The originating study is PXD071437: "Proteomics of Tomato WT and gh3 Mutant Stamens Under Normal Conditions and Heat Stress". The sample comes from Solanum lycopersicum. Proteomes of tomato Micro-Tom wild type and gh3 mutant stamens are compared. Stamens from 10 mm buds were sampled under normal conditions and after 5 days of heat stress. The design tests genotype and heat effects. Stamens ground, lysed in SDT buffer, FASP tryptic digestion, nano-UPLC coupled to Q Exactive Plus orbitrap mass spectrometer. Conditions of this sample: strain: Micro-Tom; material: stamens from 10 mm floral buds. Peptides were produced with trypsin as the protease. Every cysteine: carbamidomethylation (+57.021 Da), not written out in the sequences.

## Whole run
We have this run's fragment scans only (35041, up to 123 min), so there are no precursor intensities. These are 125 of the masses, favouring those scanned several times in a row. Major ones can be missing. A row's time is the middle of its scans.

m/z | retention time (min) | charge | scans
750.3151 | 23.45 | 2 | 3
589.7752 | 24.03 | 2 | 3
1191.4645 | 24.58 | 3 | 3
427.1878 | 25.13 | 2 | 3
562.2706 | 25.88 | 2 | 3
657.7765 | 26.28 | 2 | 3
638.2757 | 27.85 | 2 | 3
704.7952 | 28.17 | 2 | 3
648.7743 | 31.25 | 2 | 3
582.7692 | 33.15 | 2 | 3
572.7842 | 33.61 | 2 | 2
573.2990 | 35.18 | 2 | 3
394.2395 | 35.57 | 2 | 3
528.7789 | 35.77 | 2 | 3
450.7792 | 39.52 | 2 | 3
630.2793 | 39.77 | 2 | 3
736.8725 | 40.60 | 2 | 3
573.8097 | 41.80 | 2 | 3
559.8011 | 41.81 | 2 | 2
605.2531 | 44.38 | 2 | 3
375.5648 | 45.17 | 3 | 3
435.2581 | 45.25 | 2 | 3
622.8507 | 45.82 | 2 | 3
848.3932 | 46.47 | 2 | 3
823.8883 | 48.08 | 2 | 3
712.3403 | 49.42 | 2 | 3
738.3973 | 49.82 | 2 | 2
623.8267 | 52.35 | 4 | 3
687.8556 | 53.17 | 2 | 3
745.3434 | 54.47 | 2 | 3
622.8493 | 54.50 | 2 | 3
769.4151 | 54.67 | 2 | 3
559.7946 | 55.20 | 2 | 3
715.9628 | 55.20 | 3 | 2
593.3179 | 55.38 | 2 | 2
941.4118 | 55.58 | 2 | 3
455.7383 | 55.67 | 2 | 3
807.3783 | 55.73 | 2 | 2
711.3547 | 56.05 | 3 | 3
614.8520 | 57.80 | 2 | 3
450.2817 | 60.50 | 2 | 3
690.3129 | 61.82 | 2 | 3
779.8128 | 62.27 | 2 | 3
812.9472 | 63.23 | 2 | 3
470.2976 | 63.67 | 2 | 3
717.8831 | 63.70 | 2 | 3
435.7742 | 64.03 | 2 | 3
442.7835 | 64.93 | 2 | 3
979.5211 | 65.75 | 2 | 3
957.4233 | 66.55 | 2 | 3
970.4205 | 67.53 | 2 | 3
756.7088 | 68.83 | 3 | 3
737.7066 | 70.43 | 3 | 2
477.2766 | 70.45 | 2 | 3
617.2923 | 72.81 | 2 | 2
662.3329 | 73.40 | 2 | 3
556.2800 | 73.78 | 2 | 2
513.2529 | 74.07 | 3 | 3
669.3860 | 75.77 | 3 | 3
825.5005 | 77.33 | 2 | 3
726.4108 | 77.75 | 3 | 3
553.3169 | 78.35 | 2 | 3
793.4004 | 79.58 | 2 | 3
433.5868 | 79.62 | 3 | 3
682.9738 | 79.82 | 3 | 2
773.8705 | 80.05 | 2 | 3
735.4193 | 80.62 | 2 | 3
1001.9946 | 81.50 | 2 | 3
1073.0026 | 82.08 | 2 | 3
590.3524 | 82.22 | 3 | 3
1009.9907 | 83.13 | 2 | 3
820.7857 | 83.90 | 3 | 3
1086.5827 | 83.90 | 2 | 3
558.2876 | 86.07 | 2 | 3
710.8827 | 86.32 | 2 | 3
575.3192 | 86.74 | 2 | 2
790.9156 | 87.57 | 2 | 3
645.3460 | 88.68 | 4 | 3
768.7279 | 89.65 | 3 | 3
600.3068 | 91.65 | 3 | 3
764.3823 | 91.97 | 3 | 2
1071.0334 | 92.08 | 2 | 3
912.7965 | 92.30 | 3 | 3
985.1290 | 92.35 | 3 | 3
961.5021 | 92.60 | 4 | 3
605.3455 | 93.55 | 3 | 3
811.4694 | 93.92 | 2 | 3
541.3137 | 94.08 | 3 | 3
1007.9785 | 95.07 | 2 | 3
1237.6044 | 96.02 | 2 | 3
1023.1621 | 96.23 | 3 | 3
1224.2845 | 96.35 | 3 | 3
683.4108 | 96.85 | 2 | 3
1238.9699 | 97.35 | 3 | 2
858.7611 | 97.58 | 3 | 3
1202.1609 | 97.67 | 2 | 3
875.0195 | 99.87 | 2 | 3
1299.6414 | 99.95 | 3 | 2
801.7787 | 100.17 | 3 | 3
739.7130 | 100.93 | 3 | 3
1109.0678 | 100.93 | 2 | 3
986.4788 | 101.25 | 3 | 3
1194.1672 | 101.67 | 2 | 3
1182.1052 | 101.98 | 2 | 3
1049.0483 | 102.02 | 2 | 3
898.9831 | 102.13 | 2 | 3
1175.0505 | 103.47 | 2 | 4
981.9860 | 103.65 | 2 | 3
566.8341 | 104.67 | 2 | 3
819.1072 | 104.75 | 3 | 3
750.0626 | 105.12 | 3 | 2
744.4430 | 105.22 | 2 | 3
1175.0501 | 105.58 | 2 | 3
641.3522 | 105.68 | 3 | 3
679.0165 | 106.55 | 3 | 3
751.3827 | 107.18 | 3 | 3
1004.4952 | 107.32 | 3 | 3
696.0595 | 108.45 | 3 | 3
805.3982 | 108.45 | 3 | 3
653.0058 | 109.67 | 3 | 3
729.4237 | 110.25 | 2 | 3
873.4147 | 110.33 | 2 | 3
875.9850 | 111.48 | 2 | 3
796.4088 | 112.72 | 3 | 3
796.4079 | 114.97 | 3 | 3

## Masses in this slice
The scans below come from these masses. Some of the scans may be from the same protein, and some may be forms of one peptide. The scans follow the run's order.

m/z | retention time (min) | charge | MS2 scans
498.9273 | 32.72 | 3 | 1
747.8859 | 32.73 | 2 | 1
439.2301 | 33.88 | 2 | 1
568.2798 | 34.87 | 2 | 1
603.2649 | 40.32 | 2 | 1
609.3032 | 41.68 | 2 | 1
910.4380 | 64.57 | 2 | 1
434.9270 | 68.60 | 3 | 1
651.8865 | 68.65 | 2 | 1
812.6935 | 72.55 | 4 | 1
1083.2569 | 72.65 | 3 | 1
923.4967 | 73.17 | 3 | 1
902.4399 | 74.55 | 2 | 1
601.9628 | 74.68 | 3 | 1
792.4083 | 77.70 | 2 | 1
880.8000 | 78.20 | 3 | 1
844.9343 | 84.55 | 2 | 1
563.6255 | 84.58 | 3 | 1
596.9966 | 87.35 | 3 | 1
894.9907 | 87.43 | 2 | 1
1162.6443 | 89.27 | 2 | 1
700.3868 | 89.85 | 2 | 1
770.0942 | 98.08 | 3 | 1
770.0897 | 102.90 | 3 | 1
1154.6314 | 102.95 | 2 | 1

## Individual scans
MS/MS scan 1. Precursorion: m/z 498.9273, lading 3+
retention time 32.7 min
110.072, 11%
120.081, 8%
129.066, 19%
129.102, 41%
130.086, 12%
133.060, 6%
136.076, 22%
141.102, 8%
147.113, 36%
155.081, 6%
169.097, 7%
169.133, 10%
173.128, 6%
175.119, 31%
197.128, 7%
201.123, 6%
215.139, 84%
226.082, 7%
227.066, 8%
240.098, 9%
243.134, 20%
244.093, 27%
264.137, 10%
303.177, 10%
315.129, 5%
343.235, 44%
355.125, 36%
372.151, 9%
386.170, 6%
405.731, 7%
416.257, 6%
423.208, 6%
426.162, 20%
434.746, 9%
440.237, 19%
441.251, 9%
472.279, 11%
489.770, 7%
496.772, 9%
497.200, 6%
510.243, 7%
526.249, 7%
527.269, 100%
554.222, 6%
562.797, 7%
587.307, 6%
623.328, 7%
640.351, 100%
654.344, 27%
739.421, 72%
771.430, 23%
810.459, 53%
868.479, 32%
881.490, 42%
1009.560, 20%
Annotated peaks: H immonium 110.072; int(IS-CO) 173.128; y1 175.119; int(IS) 201.123; a2 215.139; b2 243.134; int(QD) 244.093; y4++ 264.137; y2 303.177; int(DQA) 315.129; int(QDQ) 372.151; int(DQAA) 386.170; y7++ 405.731; y3-NH3 423.208; y3 440.237; y8++ 441.251; y9-NH3++ 496.772; y4-NH3 510.243; y4 527.269; y10++ 562.797; y5-NH3 623.328; y5 640.351; y6 739.421; y7 810.459; y8 881.490; y9 1009.560
Assignment: LEQDQAAVISHQR
Confidence in the match: near certain
Other candidates: none in contention
From: acetyl-CoA C-acyltransferase (A0A3Q7I392)

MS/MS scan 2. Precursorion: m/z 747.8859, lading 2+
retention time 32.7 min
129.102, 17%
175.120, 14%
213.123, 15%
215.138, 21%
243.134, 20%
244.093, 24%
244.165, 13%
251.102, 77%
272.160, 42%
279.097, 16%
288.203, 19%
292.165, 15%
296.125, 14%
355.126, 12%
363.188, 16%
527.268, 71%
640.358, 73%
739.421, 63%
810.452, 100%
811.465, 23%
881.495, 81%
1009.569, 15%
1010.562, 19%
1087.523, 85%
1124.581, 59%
Same neutral mass as scan 1, at another charge and at about the same time. Recurring here: that scan's b2, y1, y4, y5, y6, y7 and y8.
Annotated peaks: y1 175.120; a2 215.138; b2 243.134; int(QD) 244.093; y4 527.268; y5 640.358; y6 739.421; y7 810.452; y8 881.495; y10 1124.581
Assignment: LEQDQAAVISHQR
Confidence in the match: near certain
Other candidates: none in contention
From: acetyl-CoA C-acyltransferase (A0A3Q7I392)

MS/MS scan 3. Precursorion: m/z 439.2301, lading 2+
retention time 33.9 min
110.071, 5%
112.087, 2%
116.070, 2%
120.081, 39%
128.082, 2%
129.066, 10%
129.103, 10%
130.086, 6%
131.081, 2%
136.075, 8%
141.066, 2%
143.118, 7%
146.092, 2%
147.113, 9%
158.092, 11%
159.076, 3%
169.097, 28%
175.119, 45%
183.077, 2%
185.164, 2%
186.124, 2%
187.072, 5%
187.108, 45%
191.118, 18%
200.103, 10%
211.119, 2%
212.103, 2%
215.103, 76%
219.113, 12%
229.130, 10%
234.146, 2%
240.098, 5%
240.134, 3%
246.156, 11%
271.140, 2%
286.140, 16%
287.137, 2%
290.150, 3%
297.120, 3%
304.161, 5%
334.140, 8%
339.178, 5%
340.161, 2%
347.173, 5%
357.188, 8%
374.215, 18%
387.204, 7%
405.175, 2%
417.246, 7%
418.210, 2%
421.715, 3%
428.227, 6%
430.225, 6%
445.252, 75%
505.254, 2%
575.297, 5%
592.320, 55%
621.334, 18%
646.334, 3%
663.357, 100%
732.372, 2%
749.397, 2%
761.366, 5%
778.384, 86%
Annotated peaks: R-NH3 immonium 112.087; F immonium 120.081; y1-NH3 158.092; int(DA-CO) 159.076; y1 175.119; int(DA) 187.072; a2 187.108; int(AF-CO) 191.118; int(AQ) 200.103; b2 215.103; int(AF) 219.113; y2-NH3 229.130; y2 246.156; int(AQA) 271.140; b3 286.140; int(AFA) 290.150; int(DAF) 334.140; int(FAQ) 347.173; y3-NH3 357.188; y3 374.215; int(DAFA) 405.175; int(AFAQ) 418.210; y4-NH3 428.227; precursor-H2O++ 430.225; y4 445.252; y5-NH3 575.297; y5 592.320; y6-NH3 646.334; y6 663.357; y7 778.384
Assignment: VDAFAQAR
Confidence in the match: near certain
Other candidates: none in contention
From: acetyl-CoA C-acyltransferase (A0A3Q7I392)

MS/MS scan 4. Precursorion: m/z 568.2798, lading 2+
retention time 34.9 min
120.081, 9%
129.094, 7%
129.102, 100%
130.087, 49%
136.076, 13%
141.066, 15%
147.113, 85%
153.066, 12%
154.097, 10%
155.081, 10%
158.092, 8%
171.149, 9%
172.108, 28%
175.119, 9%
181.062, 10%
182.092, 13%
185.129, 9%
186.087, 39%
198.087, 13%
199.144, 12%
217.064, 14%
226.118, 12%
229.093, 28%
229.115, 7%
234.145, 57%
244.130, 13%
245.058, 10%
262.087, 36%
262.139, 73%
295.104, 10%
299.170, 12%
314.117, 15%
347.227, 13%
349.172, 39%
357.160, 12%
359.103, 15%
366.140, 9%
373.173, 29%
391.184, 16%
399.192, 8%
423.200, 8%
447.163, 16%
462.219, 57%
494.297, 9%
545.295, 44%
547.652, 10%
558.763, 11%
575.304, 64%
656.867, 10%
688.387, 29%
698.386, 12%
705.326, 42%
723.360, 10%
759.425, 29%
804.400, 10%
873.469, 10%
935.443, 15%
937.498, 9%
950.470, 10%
Annotated peaks: y1-H2O 129.102; y1-NH3 130.087; y1 147.113; int(NA-CO) 158.092; int(AI) 185.129; int(NA) 186.087; b2-CH4SO 198.087; int(NN) 229.093; y2-H2O 244.130; b2-NH3 245.058; b2 262.087; y2 262.139; int(NAI) 299.170; b3-NH3 359.103; y3-H2O 373.173; y3 391.184; b4 447.163; y4 462.219; y5 575.304; y6 688.387; y7 759.425; y8 873.469
Assignment: M[Oxidation]NNAILAEDK at M+1
Confidence in the match: very likely
Other candidates: none in contention

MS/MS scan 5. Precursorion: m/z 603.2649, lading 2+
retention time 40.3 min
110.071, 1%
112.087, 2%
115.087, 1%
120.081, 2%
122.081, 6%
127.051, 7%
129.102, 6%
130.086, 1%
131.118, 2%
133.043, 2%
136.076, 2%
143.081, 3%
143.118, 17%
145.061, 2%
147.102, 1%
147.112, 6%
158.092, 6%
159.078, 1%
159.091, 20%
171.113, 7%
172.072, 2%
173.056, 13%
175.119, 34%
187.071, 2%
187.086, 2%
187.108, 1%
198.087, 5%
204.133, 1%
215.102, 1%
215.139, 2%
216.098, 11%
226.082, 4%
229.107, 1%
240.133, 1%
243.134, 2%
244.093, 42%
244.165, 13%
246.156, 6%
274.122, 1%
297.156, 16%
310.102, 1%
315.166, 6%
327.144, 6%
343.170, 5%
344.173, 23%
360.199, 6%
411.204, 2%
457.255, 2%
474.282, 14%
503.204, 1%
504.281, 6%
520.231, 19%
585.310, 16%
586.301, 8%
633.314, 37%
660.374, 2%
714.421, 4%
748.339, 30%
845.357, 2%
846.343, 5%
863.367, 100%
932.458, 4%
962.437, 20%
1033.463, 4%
Annotated peaks: R-NH3 immonium 112.087; C(cam) immonium 133.043; int(AV-CO) 143.118; a2 145.061; y1-NH3 158.092; int(DA-CO) 159.078; int(AV) 171.113; b2 173.056; y1 175.119; int(DA) 187.071; int(VD-CO) 187.108; int(VD) 215.102; a3 216.098; b3-H2O 226.082; b3 244.093; y2 246.156; int(LC) 274.122; y3-NH3 343.170; y3 360.199; y4-NH3 503.204; y4 520.231; y5 633.314; y6 748.339; y7-H2O 845.357; y7 863.367; y8 962.437; y9 1033.463
Assignment: GDAVDDLCNAR
Confidence in the match: near certain
Other candidates: none in contention
From: acetyl-CoA C-acyltransferase (A0A3Q7I392)

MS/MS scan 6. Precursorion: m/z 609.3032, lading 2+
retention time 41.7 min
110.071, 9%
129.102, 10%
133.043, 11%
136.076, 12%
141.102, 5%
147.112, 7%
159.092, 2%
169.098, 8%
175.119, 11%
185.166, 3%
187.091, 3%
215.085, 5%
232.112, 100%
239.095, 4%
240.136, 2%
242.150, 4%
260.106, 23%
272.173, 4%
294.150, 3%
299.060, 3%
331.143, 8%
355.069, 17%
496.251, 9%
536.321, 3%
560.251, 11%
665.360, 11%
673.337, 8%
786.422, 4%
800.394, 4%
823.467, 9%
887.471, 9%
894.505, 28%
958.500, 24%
Annotated peaks: H immonium 110.071; y1-H2O 129.102; a1 133.043; y1 147.112; a2 232.112; b2 260.106; y2 294.150; b3 331.143; y4-CH4SO 496.251; y4 560.251; y5 673.337; y6 786.422; y7-CH4SO 823.467; y7 887.471; y8-CH4SO 894.505; y8 958.500
Assignment: CVATLLHEM[Oxidation]K
Confidence in the match: near certain
Other candidates: none in contention
From: acetyl-CoA C-acyltransferase (A0A3Q7I392)

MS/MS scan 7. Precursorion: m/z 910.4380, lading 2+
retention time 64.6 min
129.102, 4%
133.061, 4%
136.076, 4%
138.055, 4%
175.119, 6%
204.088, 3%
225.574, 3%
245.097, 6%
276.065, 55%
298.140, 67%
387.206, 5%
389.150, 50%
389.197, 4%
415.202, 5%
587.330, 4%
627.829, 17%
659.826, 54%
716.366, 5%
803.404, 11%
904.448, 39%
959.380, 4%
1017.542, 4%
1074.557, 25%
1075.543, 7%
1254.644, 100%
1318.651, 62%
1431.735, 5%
Annotated peaks: y1 175.119; int(PM[Oxidation]) 245.097; b2 276.065; int(CLL) 387.206; b3 389.150; int(LPM[Oxidation]G) 415.202; y5 587.330; y12-CH4SO++ 627.829; y12++ 659.826; y6 716.366; y7 803.404; y8 904.448; y9 1017.542; y10 1074.557; y12-CH4SO 1254.644; y12 1318.651; y13 1431.735
Assignment: DCLLPM[Oxidation]GITSENVAQR
Confidence in the match: near certain
Other candidates: none in contention
From: acetyl-CoA C-acyltransferase (A0A3Q7I392)

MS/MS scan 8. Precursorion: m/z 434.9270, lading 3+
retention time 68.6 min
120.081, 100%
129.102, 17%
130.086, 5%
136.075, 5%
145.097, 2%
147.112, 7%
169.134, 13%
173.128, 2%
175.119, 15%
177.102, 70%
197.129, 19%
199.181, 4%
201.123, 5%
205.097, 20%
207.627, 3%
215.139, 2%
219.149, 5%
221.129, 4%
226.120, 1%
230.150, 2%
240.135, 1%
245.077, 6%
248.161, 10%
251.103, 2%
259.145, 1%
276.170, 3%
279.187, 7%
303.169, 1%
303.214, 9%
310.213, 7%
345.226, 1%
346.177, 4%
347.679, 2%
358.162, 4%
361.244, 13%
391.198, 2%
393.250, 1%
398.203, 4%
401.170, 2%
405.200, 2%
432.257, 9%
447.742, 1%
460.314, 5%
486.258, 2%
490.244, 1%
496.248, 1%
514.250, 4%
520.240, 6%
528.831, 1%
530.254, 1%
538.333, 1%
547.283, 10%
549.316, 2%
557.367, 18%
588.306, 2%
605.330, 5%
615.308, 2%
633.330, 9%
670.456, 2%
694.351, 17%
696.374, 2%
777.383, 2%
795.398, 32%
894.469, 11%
Annotated peaks: F immonium 120.081; y1-H2O 129.102; y1-NH3 130.086; y1 147.112; y2-H2O 230.150; y2 248.161; b2-NH3 259.145; b2 276.170; y5++ 279.187; int(IPV) 310.213; int(DEI) 358.162; y3 361.244; b3 391.198; y4 460.314; int(KDEI) 486.258; b4 520.240; y5 557.367; a5 605.330; b5-H2O 615.308; b5 633.330; y6 670.456
Assignment: FKDEIIPVLTK
Confidence in the match: near certain
Other candidates: none in contention
From: acetyl-CoA C-acyltransferase (A0A3Q7I392)

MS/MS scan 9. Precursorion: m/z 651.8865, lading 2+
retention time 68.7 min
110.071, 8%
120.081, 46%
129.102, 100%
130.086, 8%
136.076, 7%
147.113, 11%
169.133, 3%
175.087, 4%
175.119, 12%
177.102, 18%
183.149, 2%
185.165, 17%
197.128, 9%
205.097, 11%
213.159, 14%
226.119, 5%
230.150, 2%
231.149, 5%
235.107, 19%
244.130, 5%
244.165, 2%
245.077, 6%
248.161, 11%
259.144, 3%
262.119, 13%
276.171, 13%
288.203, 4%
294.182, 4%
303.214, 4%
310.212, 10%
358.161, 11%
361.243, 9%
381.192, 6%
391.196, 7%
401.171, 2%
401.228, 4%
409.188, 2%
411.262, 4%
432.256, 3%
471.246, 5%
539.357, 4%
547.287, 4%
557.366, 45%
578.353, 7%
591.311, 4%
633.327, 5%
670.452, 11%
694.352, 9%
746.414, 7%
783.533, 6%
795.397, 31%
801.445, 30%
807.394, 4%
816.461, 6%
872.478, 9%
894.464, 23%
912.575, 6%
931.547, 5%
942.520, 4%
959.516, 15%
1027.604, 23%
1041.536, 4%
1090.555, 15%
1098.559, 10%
Same neutral mass as scan 8, at another charge and at about the same time. The peaks in common include that scan's b2, b3, b5, y1, y2, y3, y5 and y6.
Annotated peaks: F immonium 120.081; y1-H2O 129.102; y1-NH3 130.086; y1 147.113; y2-H2O 230.150; y2 248.161; b2-NH3 259.144; b2 276.171; int(IPV) 310.212; int(DEI) 358.161; y3 361.243; b3 391.196; int(PVLT) 411.262; int(DEII) 471.246; y5-H2O 539.357; y5 557.366; y10++ 578.353; b5 633.327; y6 670.452; b6 746.414; y7 783.533; y8 912.575; b8 942.520; y9 1027.604
Assignment: FKDEIIPVLTK
Confidence in the match: near certain
Other candidates: none in contention
From: acetyl-CoA C-acyltransferase (A0A3Q7I392)

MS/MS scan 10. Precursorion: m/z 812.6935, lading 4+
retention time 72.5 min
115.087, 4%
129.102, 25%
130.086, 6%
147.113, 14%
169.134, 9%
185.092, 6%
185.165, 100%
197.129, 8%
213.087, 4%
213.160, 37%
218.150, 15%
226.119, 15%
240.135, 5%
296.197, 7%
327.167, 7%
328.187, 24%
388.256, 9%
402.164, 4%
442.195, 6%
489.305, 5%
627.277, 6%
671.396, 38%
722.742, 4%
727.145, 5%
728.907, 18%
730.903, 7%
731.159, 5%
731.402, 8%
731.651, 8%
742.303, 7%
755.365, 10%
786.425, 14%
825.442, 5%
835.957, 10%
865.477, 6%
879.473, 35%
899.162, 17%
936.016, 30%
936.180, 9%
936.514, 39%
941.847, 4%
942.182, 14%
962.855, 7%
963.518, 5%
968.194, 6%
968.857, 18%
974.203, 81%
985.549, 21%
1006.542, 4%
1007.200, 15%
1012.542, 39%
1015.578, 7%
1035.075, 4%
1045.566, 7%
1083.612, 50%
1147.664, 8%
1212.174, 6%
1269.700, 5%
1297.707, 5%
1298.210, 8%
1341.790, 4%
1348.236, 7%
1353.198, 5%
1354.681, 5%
Annotated peaks: y1-H2O 129.102; y1-NH3 130.086; y1 147.113; int(PV-CO) 169.134; int(DP-CO) 185.092; a2 185.165; int(PV) 197.129; int(DP) 213.087; b2 213.160; y2 218.150; int(PQ) 226.119; int(PVV) 296.197; int(PQT) 327.167; b3 328.187; y4 388.256; int(TGNE) 402.164; int(DPQT) 442.195; y5 489.305; int(PQTGNE) 627.277; y13++ 671.396; y21+++ 722.742; y14++ 728.907; y28++++ 730.903; y28++++ isotope 731.159; y15++ 786.425; y16++ 835.957; y25+++ 865.477; y17++ 879.473; y26+++ 899.162; y18++ 936.016; y18++ isotope 936.514; y27+++ 941.847; y27+++ isotope 942.182; y28+++ 974.203; y19++ 985.549; y29+++ 1012.542; y10 1015.578; y20++ 1035.075; y30+++ 1045.566; y21++ 1083.612; y22++ 1147.664; y23++ 1212.174; y25++ 1297.707; y25++ isotope 1298.210; y13 1341.790; y26++ 1348.236
Assignment: IVDPQTGNEKPVVISVDDGIRPTTNLTGLAK
Confidence in the match: near certain
Other candidates: none in contention
From: acetyl-CoA C-acyltransferase (A0A3Q7I392)

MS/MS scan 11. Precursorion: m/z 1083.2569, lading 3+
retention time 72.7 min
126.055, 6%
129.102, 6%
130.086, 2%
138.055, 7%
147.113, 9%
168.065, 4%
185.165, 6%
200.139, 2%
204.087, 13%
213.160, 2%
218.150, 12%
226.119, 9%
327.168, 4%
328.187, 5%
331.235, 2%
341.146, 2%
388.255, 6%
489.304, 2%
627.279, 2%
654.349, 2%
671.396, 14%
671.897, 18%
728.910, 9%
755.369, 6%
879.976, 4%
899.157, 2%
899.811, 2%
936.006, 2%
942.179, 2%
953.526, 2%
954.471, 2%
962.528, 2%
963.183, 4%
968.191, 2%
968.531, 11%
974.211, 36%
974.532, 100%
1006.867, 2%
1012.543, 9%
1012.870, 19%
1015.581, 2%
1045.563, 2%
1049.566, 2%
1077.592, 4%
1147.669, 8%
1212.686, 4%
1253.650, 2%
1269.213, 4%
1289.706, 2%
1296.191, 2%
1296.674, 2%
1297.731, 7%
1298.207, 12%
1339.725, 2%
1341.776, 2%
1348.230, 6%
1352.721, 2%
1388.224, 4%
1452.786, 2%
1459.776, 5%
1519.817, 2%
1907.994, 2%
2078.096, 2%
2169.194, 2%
Same neutral mass as scan 10, at another charge and at about the same time. Shared peaks include that scan's y13, y13++, y14++, y18++, y22++, y26++, y29+++ and y30+++.
Annotated peaks: y1-H2O 129.102; y1-NH3 130.086; y1 147.113; a2 185.165; y2-H2O 200.139; b2 213.160; y2 218.150; int(PQT) 327.168; b3 328.187; y3 331.235; int(DPQ) 341.146; y4 388.255; y5 489.304; b6 654.349; y13++ 671.396; y13++ isotope 671.897; y14++ 728.910; y18++ 936.006; y29+++ 1012.543; y29+++ isotope 1012.870; y10 1015.581; y30+++ 1045.563; precursor-NH3+++ 1077.592; y22++ 1147.669; y24++ 1269.213; y26-NH3++ 1339.725; y13 1341.776; y26++ 1348.230
Assignment: IVDPQTGNEKPVVISVDDGIRPTTNLTGLAK
Confidence in the match: near certain
Other candidates: none in contention
From: acetyl-CoA C-acyltransferase (A0A3Q7I392)

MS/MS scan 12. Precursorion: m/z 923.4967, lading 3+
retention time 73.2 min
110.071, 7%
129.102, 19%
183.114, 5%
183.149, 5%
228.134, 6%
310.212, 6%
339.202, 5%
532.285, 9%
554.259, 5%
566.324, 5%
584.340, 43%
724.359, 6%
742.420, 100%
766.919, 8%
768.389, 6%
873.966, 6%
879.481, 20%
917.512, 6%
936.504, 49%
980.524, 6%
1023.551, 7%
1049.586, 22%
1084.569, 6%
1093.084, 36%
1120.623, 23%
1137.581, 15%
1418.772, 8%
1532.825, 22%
Annotated peaks: H immonium 110.071; int(LN) 228.134; b3-NH3 339.202; y6 532.285; int(PENVN) 554.259; b5-H2O 566.324; b5 584.340; b14-NH3++ 724.359; y8 742.420; y17++ 766.919; b15++ 768.389; y9 879.481; y10 936.504; b9 1023.551; y11 1049.586; y23-NH3++ 1084.569; y23++ 1093.084; y12 1120.623; b10 1137.581; y16 1418.772; y17 1532.825
Assignment: KLNLDPENVNVNGGALALGHPLGATGAR
Confidence in the match: very likely
Other candidates: none in contention
From: acetyl-CoA C-acyltransferase (A0A3Q7I392)

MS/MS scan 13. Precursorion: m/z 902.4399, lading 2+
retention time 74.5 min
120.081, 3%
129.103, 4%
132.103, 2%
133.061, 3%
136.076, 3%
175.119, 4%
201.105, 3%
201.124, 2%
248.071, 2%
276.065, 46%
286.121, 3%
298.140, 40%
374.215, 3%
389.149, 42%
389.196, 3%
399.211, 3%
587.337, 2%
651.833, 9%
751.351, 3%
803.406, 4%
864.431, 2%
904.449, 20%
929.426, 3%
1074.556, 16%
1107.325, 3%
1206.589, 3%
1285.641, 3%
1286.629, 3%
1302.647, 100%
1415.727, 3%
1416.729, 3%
Against scan 7, this peptide measures about 16.00 Da lighter. The peaks in common include that scan's b2, b3, y1, y7, y8 and y10. Shifted by that mass, divided by the ion's charge: that scan's y12 to 1302.647, y12++ to 651.833, y13 to 1415.727.
Annotated peaks: y1 175.119; a2 248.071; b2 276.065; int(PMG) 286.121; y3 374.215; b3 389.149; y12++ 651.833; y7 803.406; y8 904.449; y10 1074.556; y12 1302.647; y13 1415.727; y13 isotope 1416.729
Assignment: DCLLPMGITSENVAQR
Confidence in the match: near certain
Other candidates: none in contention
From: acetyl-CoA C-acyltransferase (A0A3Q7I392)

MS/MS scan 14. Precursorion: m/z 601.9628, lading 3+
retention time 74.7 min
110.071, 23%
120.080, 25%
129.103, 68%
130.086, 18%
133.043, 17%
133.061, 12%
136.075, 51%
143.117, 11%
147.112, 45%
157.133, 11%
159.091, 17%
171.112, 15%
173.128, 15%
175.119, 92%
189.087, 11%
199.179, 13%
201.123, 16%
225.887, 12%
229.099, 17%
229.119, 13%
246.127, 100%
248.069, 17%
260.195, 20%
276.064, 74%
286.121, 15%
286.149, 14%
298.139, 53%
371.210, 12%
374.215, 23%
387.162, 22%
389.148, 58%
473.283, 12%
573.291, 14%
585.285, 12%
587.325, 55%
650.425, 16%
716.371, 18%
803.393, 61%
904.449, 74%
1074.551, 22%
Same neutral mass as scan 13, at another charge and at about the same time. Shared peaks include that scan's b2, b3, y1, y3, y7, y8 and y10.
Annotated peaks: C(cam) immonium 133.043; int(GI-CO) 143.117; int(GI) 171.112; y1 175.119; int(TS) 189.087; int(PM) 229.099; a2 248.069; b2 276.064; int(PMG) 286.121; y2-NH3 286.149; y3 374.215; b3 389.148; y4 473.283; y5 587.325; y6 716.371; y7 803.393; y8 904.449; y10 1074.551
Assignment: DCLLPMGITSENVAQR
Confidence in the match: near certain
Other candidates: none in contention
From: acetyl-CoA C-acyltransferase (A0A3Q7I392)

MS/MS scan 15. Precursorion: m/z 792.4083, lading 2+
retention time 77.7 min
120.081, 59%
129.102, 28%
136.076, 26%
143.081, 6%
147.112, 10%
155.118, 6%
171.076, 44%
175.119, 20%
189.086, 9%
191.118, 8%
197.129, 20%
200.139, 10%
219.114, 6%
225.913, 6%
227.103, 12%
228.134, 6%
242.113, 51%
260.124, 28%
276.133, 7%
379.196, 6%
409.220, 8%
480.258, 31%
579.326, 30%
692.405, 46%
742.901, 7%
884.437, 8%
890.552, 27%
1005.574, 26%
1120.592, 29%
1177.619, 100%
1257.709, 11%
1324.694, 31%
Annotated peaks: F immonium 120.081; Y immonium 136.076; int(AA) 143.081; b2-H2O 171.076; y1 175.119; b2 189.086; int(AF-CO) 191.118; int(AF) 219.114; b3-H2O 242.113; b3 260.124; int(AFG) 276.133; y3 409.220; y4 480.258; y5 579.326; y6 692.405; y8 890.552; y9 1005.574; y10 1120.592; y11 1177.619; y12 1324.694
Assignment: TSAFGDDVVIVAAYR
Confidence in the match: near certain
Other candidates: none in contention
From: acetyl-CoA C-acyltransferase (A0A3Q7I392)

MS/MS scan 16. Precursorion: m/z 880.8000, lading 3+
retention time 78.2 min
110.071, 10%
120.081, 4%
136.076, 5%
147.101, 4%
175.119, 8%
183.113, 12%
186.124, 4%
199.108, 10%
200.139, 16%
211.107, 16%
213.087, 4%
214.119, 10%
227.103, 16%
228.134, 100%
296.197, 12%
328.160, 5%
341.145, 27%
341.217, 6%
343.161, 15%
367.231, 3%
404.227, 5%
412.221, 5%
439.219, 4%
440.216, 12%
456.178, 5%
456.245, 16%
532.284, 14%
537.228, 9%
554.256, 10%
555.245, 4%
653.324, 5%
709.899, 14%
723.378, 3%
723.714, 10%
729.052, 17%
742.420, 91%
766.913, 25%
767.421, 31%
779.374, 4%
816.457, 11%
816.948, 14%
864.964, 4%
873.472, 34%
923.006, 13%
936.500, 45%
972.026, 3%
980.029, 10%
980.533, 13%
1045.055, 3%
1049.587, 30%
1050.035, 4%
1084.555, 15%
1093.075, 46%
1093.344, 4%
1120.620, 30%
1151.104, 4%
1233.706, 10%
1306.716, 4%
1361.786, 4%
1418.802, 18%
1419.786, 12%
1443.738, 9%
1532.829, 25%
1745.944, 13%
Relative to scan 12, this peptide measures about 128.09 Da lighter. Recurring here: scan 12's y8, y10, y11, y12, y16, y17, y17++ and y23++. Moved by the same mass: that scan's b5 to 456.245 (b4 here).
Annotated peaks: H immonium 110.071; y1 175.119; int(NV-CO) 186.124; int(PE-CO) 199.108; a2 200.139; b2-NH3 211.107; int(DP) 213.087; int(NV) 214.119; int(PE) 227.103; b2 228.134; int(NVN) 328.160; int(PEN) 341.145; b3 341.217; int(NLD) 343.161; y4 404.227; b4-NH3 439.219; int(NLDP) 440.216; b4 456.245; y6 532.284; int(PENVN) 554.256; int(PENVNV) 653.324; y16++ 709.899; y8 742.420; y17++ 766.913; y17++ isotope 767.421; y18++ 816.457; y19-NH3++ 864.964; y19++ 873.472; y20++ 923.006; y10 936.500; y21++ 980.029; y21++ isotope 980.533; y11 1049.587; y23-NH3++ 1084.555; y23++ 1093.075; y12 1120.620; y13 1233.706; y16 1418.802; y17 1532.829; y19 1745.944
Assignment: LNLDPENVNVNGGALALGHPLGATGAR
Confidence in the match: near certain
Other candidates: none in contention
From: acetyl-CoA C-acyltransferase (A0A3Q7I392)

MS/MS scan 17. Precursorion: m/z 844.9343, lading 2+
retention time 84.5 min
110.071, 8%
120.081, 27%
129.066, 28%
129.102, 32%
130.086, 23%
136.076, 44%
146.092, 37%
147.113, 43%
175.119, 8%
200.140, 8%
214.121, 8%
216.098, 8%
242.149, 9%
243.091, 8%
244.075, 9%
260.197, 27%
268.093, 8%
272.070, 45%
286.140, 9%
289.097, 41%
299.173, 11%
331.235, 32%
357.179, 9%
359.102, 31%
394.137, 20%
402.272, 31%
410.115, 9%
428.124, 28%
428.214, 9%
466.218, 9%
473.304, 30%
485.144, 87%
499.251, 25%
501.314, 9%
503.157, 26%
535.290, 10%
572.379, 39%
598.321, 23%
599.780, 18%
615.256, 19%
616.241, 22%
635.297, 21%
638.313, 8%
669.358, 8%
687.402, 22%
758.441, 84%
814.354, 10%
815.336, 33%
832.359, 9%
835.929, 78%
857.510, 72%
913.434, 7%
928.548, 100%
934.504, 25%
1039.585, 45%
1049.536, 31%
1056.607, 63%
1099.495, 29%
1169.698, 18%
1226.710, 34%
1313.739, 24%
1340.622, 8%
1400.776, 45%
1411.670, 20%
Annotated peaks: y1-H2O 129.102; y1-NH3 130.086; y1 147.113; int(AAA) 214.121; int(LQ) 242.149; y2 260.197; b2-NH3 272.070; int(VAD) 286.140; b2 289.097; int(GLQ) 299.173; y3 331.235; int(AVAD) 357.179; b3-NH3 359.102; y4 402.272; y5 473.304; b5-NH3 503.157; y6 572.379; b6-H2O 615.256; b6-NH3 616.241; y7 687.402; y8 758.441; b8-H2O 814.354; b8-NH3 815.336; b8 832.359; precursor-H2O++ 835.929; y9 857.510; y10 928.548; y11-NH3 1039.585; y11 1056.607; b11-H2O 1099.495; y12 1169.698; y13 1226.710; y14 1313.739; b14-H2O 1340.622; y15 1400.776; b15-H2O 1411.670
Assignment: QCSSGLQAVADVAAAIK
Confidence in the match: near certain
Other candidates: none in contention
From: acetyl-CoA C-acyltransferase (A0A3Q7I392)

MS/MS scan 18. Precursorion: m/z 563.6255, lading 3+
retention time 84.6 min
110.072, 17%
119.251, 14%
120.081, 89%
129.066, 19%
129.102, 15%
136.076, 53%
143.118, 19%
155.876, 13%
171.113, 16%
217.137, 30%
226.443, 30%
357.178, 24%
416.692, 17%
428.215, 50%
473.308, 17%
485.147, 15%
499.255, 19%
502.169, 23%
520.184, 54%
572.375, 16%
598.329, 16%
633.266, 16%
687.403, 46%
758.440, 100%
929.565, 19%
The same neutral mass as scan 17, at another charge and at about the same time. Shared peaks include that scan's y5, y6, y7 and y8.
Annotated peaks: y1-H2O 129.102; int(AVAD) 357.178; y5 473.308; b5-H2O 502.169; b5 520.184; y6 572.375; b6 633.266; y7 687.403; y8 758.440
Assignment: QCSSGLQAVADVAAAIK
Confidence in the match: very likely
Other candidates: none in contention
From: acetyl-CoA C-acyltransferase (A0A3Q7I392)

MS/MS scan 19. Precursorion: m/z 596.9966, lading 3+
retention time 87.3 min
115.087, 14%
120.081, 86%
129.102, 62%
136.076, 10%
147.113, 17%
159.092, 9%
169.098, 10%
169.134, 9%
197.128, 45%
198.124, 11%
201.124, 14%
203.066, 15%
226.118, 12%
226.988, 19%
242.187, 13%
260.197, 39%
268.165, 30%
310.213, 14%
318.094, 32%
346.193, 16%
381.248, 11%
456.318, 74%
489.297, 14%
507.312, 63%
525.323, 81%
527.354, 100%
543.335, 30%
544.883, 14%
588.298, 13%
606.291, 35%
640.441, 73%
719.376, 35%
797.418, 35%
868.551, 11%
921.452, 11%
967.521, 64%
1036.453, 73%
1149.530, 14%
Annotated peaks: F immonium 120.081; y1-H2O 129.102; y1 147.113; int(AP) 169.098; int(PV-CO) 169.134; int(PV) 197.128; int(LS) 201.124; int(SD) 203.066; y2-H2O 242.187; y2 260.197; int(APV) 268.165; int(PVL) 310.213; int(SDD) 318.094; int(LAPV) 381.248; y4 456.318; y5 527.354; b6 606.291; y6 640.441; b7 719.376; y8 868.551; b10 1036.453; b11 1149.530
Assignment: GGFKDTLSDDLLAPVLK
Confidence in the match: near certain
Other candidates: none in contention
From: acetyl-CoA C-acyltransferase (A0A3Q7I392)

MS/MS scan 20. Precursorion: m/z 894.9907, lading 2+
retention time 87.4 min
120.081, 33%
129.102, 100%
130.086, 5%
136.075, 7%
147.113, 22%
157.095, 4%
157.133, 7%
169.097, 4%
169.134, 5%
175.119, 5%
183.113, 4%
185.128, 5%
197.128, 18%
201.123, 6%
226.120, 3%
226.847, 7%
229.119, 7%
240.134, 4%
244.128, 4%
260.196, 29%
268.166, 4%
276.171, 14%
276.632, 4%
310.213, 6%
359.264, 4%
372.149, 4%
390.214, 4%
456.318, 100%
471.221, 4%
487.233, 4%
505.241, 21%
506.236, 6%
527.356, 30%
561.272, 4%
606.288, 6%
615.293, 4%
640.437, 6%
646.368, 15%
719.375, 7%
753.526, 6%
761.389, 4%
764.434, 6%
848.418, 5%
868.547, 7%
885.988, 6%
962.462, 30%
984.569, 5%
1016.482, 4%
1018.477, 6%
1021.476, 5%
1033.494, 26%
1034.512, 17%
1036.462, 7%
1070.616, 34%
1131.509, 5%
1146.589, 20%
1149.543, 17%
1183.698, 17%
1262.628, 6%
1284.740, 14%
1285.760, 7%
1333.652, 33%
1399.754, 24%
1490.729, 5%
Same neutral mass as scan 19, at another charge and at about the same time. The peaks in common include that scan's b10, b11, y1, y2, y4, y5, y6 and y8.
Annotated peaks: F immonium 120.081; y1-H2O 129.102; y1-NH3 130.086; y1 147.113; int(LA-CO) 157.133; int(AP) 169.097; int(PV-CO) 169.134; int(LS-H2O) 183.113; int(LA) 185.128; int(PV) 197.128; int(LS) 201.123; int(DL) 229.119; int(KD) 244.128; y2 260.196; int(APV) 268.166; int(FK) 276.171; int(PVL) 310.213; y3 359.264; b4 390.214; y4 456.318; b5-H2O 487.233; b5 505.241; y5 527.356; b6 606.288; y6 640.437; b7 719.375; y7 753.526; y14++ 764.434; y8 868.547; precursor-H2O++ 885.988; b10 1036.462; y10 1070.616; b11 1149.543; y11 1183.698; b12 1262.628; y12 1284.740; b13 1333.652; y13 1399.754
Assignment: GGFKDTLSDDLLAPVLK
Confidence in the match: near certain
Other candidates: none in contention
From: acetyl-CoA C-acyltransferase (A0A3Q7I392)

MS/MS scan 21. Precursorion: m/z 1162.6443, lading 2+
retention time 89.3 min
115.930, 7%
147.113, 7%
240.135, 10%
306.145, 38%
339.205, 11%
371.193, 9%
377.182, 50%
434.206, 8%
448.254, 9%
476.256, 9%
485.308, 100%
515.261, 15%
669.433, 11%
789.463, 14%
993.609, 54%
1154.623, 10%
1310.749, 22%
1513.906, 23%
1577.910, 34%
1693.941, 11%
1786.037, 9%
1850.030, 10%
Annotated peaks: y1 147.113; int(PAA) 240.135; b3 306.145; int(IGPA) 339.205; int(VGVD) 371.193; b4 377.182; y5 485.308; b6-H2O 515.261; y7 669.433; y17++ 789.463; y11 993.609; y14 1310.749; y17-CH4SO 1513.906; y17 1577.910
Assignment: SFAAVGVDPAVM[Oxidation]GIGPAVAIPAAVK
Confidence in the match: very likely
Other candidates: none in contention
From: acetyl-CoA C-acyltransferase (A0A3Q7I392)

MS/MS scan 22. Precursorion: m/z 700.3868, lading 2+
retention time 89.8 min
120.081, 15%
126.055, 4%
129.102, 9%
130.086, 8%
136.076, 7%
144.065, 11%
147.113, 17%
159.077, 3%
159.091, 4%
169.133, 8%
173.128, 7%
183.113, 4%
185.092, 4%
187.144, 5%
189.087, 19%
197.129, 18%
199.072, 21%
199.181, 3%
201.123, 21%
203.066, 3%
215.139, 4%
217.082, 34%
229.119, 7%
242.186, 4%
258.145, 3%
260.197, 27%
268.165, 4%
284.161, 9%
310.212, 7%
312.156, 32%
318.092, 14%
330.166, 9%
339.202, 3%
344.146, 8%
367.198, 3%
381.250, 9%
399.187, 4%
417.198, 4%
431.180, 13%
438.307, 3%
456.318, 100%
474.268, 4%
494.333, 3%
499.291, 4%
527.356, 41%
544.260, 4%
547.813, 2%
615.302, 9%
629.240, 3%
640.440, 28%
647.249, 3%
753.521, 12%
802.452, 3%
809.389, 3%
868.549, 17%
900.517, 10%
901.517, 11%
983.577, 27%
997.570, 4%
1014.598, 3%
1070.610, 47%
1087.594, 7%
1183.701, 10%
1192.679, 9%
Relative to scan 20, this peptide measures about 389.21 Da lighter. The peaks in common include scan 20's y2, y4, y5, y6, y7, y8, y10 and y11. Moved by the same mass: scan 20's b6 to 217.082 (b2 here), b7 to 330.166 (b3 here), b10 to 647.249 (b6 here).
Annotated peaks: y1-H2O 129.102; y1-NH3 130.086; y1 147.113; int(PV-CO) 169.133; int(LS-CO) 173.128; int(LS-H2O) 183.113; int(TL-CO) 187.144; a2 189.087; int(PV) 197.129; b2-H2O 199.072; int(LS) 201.123; int(SD) 203.066; int(TL) 215.139; b2 217.082; int(DL) 229.119; y2-H2O 242.186; y2 260.197; int(APV) 268.165; int(PVL) 310.212; b3-H2O 312.156; int(SDD) 318.092; b3 330.166; int(DDL) 344.146; int(LAPV) 381.250; b4-H2O 399.187; b4 417.198; int(LSDD) 431.180; y4-H2O 438.307; y4 456.318; y5 527.356; b6-H2O 629.240; y6 640.440; b6 647.249; y7 753.521; y8 868.549; y9 983.577; y10 1070.610; y11 1183.701
Assignment: DTLSDDLLAPVLK
Confidence in the match: near certain
Other candidates: none in contention
From: acetyl-CoA C-acyltransferase (A0A3Q7I392)

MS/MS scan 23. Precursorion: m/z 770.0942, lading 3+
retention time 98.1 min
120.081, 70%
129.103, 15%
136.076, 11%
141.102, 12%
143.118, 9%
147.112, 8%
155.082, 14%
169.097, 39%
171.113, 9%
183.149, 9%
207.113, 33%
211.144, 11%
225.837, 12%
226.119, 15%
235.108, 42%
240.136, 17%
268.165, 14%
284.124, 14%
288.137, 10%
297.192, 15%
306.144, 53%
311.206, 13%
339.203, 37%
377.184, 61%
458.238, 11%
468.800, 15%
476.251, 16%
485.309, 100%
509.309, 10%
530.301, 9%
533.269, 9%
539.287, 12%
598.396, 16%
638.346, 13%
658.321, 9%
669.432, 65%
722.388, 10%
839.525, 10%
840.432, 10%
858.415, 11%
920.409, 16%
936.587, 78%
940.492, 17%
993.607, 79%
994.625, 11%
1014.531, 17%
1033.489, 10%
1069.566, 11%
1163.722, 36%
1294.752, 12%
Relative to scan 21, this peptide measures about 16.01 Da lighter. Recurring here: that scan's b3, b4, y1, y5, y7 and y11. Shifted by that mass: scan 21's y14 to 1294.752.
Annotated peaks: F immonium 120.081; y1-H2O 129.103; int(PA-CO) 141.102; int(AV-CO) 143.118; y1 147.112; int(GP) 155.082; int(PA) 169.097; int(AV) 171.113; int(IP-CO) 183.149; a2 207.113; int(IP) 211.144; int(GPA) 226.119; b2 235.108; int(PAA) 240.136; int(PAV) 268.165; int(DPA) 284.124; b3-H2O 288.137; b3 306.144; int(IGPA) 339.203; b4 377.184; b5-H2O 458.238; y10++ 468.800; b5 476.251; y5 485.309; b6 533.269; y6 598.396; y7 669.432; y9 839.525; y10 936.587; y11 993.607; b11 1014.531; y13 1163.722; y14 1294.752
Assignment: SFAAVGVDPAVMGIGPAVAIPAAVK
Confidence in the match: near certain
Other candidates: none in contention
From: acetyl-CoA C-acyltransferase (A0A3Q7I392)

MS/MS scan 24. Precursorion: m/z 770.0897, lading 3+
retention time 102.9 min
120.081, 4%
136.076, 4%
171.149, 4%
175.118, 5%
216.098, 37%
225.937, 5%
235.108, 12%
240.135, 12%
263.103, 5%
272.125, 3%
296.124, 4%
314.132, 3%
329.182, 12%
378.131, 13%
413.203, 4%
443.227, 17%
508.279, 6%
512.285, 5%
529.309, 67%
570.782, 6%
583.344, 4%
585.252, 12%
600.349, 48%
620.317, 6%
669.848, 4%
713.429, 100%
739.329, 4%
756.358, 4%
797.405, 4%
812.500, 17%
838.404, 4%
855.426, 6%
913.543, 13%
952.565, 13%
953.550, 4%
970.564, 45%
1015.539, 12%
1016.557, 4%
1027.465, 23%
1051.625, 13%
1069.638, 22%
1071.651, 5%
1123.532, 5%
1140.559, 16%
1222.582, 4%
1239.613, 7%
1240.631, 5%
Annotated peaks: y1 175.118; b2 216.098; int(VGD) 272.125; int(PSE-H2O) 296.124; int(PSE) 314.132; b3 329.182; int(PSEV) 413.203; b4 443.227; y5-NH3 512.285; y5 529.309; int(PSEVGD) 585.252; y6 600.349; y7 713.429; b7-NH3 739.329; b7 756.358; y8 812.500; b8-NH3 838.404; b8 855.426; y9 913.543; y10-H2O 952.565; y10-NH3 953.550; y10 970.564; b10 1027.465; y11-H2O 1051.625; y11 1069.638; b11-NH3 1123.532; b11 1140.559; b12-NH3 1222.582; b12 1239.613
Assignment: TNLNPSEVGDIVVGTVLAPGSIR
Confidence in the match: near certain
Other candidates: none in contention
From: acetyl-CoA C-acyltransferase (A0A3Q7I392)

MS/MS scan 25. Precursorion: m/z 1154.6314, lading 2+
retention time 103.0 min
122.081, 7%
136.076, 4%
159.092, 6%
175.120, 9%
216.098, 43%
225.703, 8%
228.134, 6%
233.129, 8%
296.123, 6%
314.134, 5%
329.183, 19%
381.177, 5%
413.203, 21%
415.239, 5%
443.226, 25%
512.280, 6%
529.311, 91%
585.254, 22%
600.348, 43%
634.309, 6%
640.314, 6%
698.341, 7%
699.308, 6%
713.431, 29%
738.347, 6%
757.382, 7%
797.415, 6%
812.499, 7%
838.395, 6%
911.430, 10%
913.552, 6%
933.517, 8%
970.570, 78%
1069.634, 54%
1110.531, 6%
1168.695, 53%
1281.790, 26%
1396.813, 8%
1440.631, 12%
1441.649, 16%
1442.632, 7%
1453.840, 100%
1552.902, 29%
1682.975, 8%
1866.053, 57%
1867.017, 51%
The same neutral mass as scan 24, in a different charge state and at about the same time. The peaks in common include that scan's y1, y5, y6, y7, y8, y9, y10 and y11.
Annotated peaks: y1 175.120; b2 216.098; int(NL) 228.134; int(PSE-H2O) 296.123; int(PSE) 314.134; b3 329.183; int(PSEV) 413.203; b4 443.226; y5-NH3 512.280; y5 529.311; int(PSEVGD) 585.254; y6 600.348; y7 713.431; b7-H2O 738.347; y8 812.499; b8-NH3 838.395; y9 913.552; y19++ 933.517; y10 970.570; y11 1069.634; y12 1168.695; y13 1281.790; y14 1396.813; y15 1453.840; y16 1552.902; y19 1866.053
Assignment: TNLNPSEVGDIVVGTVLAPGSIR
Confidence in the match: near certain
Other candidates: none in contention
From: acetyl-CoA C-acyltransferase (A0A3Q7I392)

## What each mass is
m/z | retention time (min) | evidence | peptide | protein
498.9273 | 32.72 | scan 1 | LEQDQAAVISHQR | acetyl-CoA C-acyltransferase (A0A3Q7I392)
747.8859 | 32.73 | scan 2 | LEQDQAAVISHQR | acetyl-CoA C-acyltransferase (A0A3Q7I392)
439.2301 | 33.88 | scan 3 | VDAFAQAR | acetyl-CoA C-acyltransferase (A0A3Q7I392)
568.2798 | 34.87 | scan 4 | M[Oxidation]NNAILAEDK at M+1 | -
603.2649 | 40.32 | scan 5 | GDAVDDLCNAR | acetyl-CoA C-acyltransferase (A0A3Q7I392)
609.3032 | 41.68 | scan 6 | CVATLLHEM[Oxidation]K | acetyl-CoA C-acyltransferase (A0A3Q7I392)
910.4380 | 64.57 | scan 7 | DCLLPM[Oxidation]GITSENVAQR | acetyl-CoA C-acyltransferase (A0A3Q7I392)
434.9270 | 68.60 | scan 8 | FKDEIIPVLTK | acetyl-CoA C-acyltransferase (A0A3Q7I392)
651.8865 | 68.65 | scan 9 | FKDEIIPVLTK | acetyl-CoA C-acyltransferase (A0A3Q7I392)
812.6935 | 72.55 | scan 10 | IVDPQTGNEKPVVISVDDGIRPTTNLTGLAK | acetyl-CoA C-acyltransferase (A0A3Q7I392)
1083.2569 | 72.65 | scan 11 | IVDPQTGNEKPVVISVDDGIRPTTNLTGLAK | acetyl-CoA C-acyltransferase (A0A3Q7I392)
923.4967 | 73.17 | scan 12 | KLNLDPENVNVNGGALALGHPLGATGAR | acetyl-CoA C-acyltransferase (A0A3Q7I392)
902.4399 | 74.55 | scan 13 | DCLLPMGITSENVAQR | acetyl-CoA C-acyltransferase (A0A3Q7I392)
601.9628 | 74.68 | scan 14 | DCLLPMGITSENVAQR | acetyl-CoA C-acyltransferase (A0A3Q7I392)
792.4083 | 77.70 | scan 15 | TSAFGDDVVIVAAYR | acetyl-CoA C-acyltransferase (A0A3Q7I392)
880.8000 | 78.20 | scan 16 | LNLDPENVNVNGGALALGHPLGATGAR | acetyl-CoA C-acyltransferase (A0A3Q7I392)
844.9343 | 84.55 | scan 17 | QCSSGLQAVADVAAAIK | acetyl-CoA C-acyltransferase (A0A3Q7I392)
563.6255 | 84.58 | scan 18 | QCSSGLQAVADVAAAIK | acetyl-CoA C-acyltransferase (A0A3Q7I392)
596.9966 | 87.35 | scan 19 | GGFKDTLSDDLLAPVLK | acetyl-CoA C-acyltransferase (A0A3Q7I392)
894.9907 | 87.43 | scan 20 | GGFKDTLSDDLLAPVLK | acetyl-CoA C-acyltransferase (A0A3Q7I392)
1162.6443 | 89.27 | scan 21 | SFAAVGVDPAVM[Oxidation]GIGPAVAIPAAVK | acetyl-CoA C-acyltransferase (A0A3Q7I392)
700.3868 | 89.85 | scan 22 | DTLSDDLLAPVLK | acetyl-CoA C-acyltransferase (A0A3Q7I392)
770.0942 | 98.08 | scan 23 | SFAAVGVDPAVMGIGPAVAIPAAVK | acetyl-CoA C-acyltransferase (A0A3Q7I392)
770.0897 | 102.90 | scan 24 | TNLNPSEVGDIVVGTVLAPGSIR | acetyl-CoA C-acyltransferase (A0A3Q7I392)
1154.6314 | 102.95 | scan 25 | TNLNPSEVGDIVVGTVLAPGSIR | acetyl-CoA C-acyltransferase (A0A3Q7I392)

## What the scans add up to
- Scans 1, 2, 3, 5, 6, 7, 8, 9, 10, 11, 12, 13, 14, 15, 16, 17, 18, 19, 20, 21, 22, 23, 24 and 25: 15 peptides of acetyl-CoA C-acyltransferase (A0A3Q7I392). These scans cover residues 95-109, 118-134, 140-162, 187-203, 233-256, 262-274, 284-325, 372-396, 424-461 and 489-499 of its 512 residues.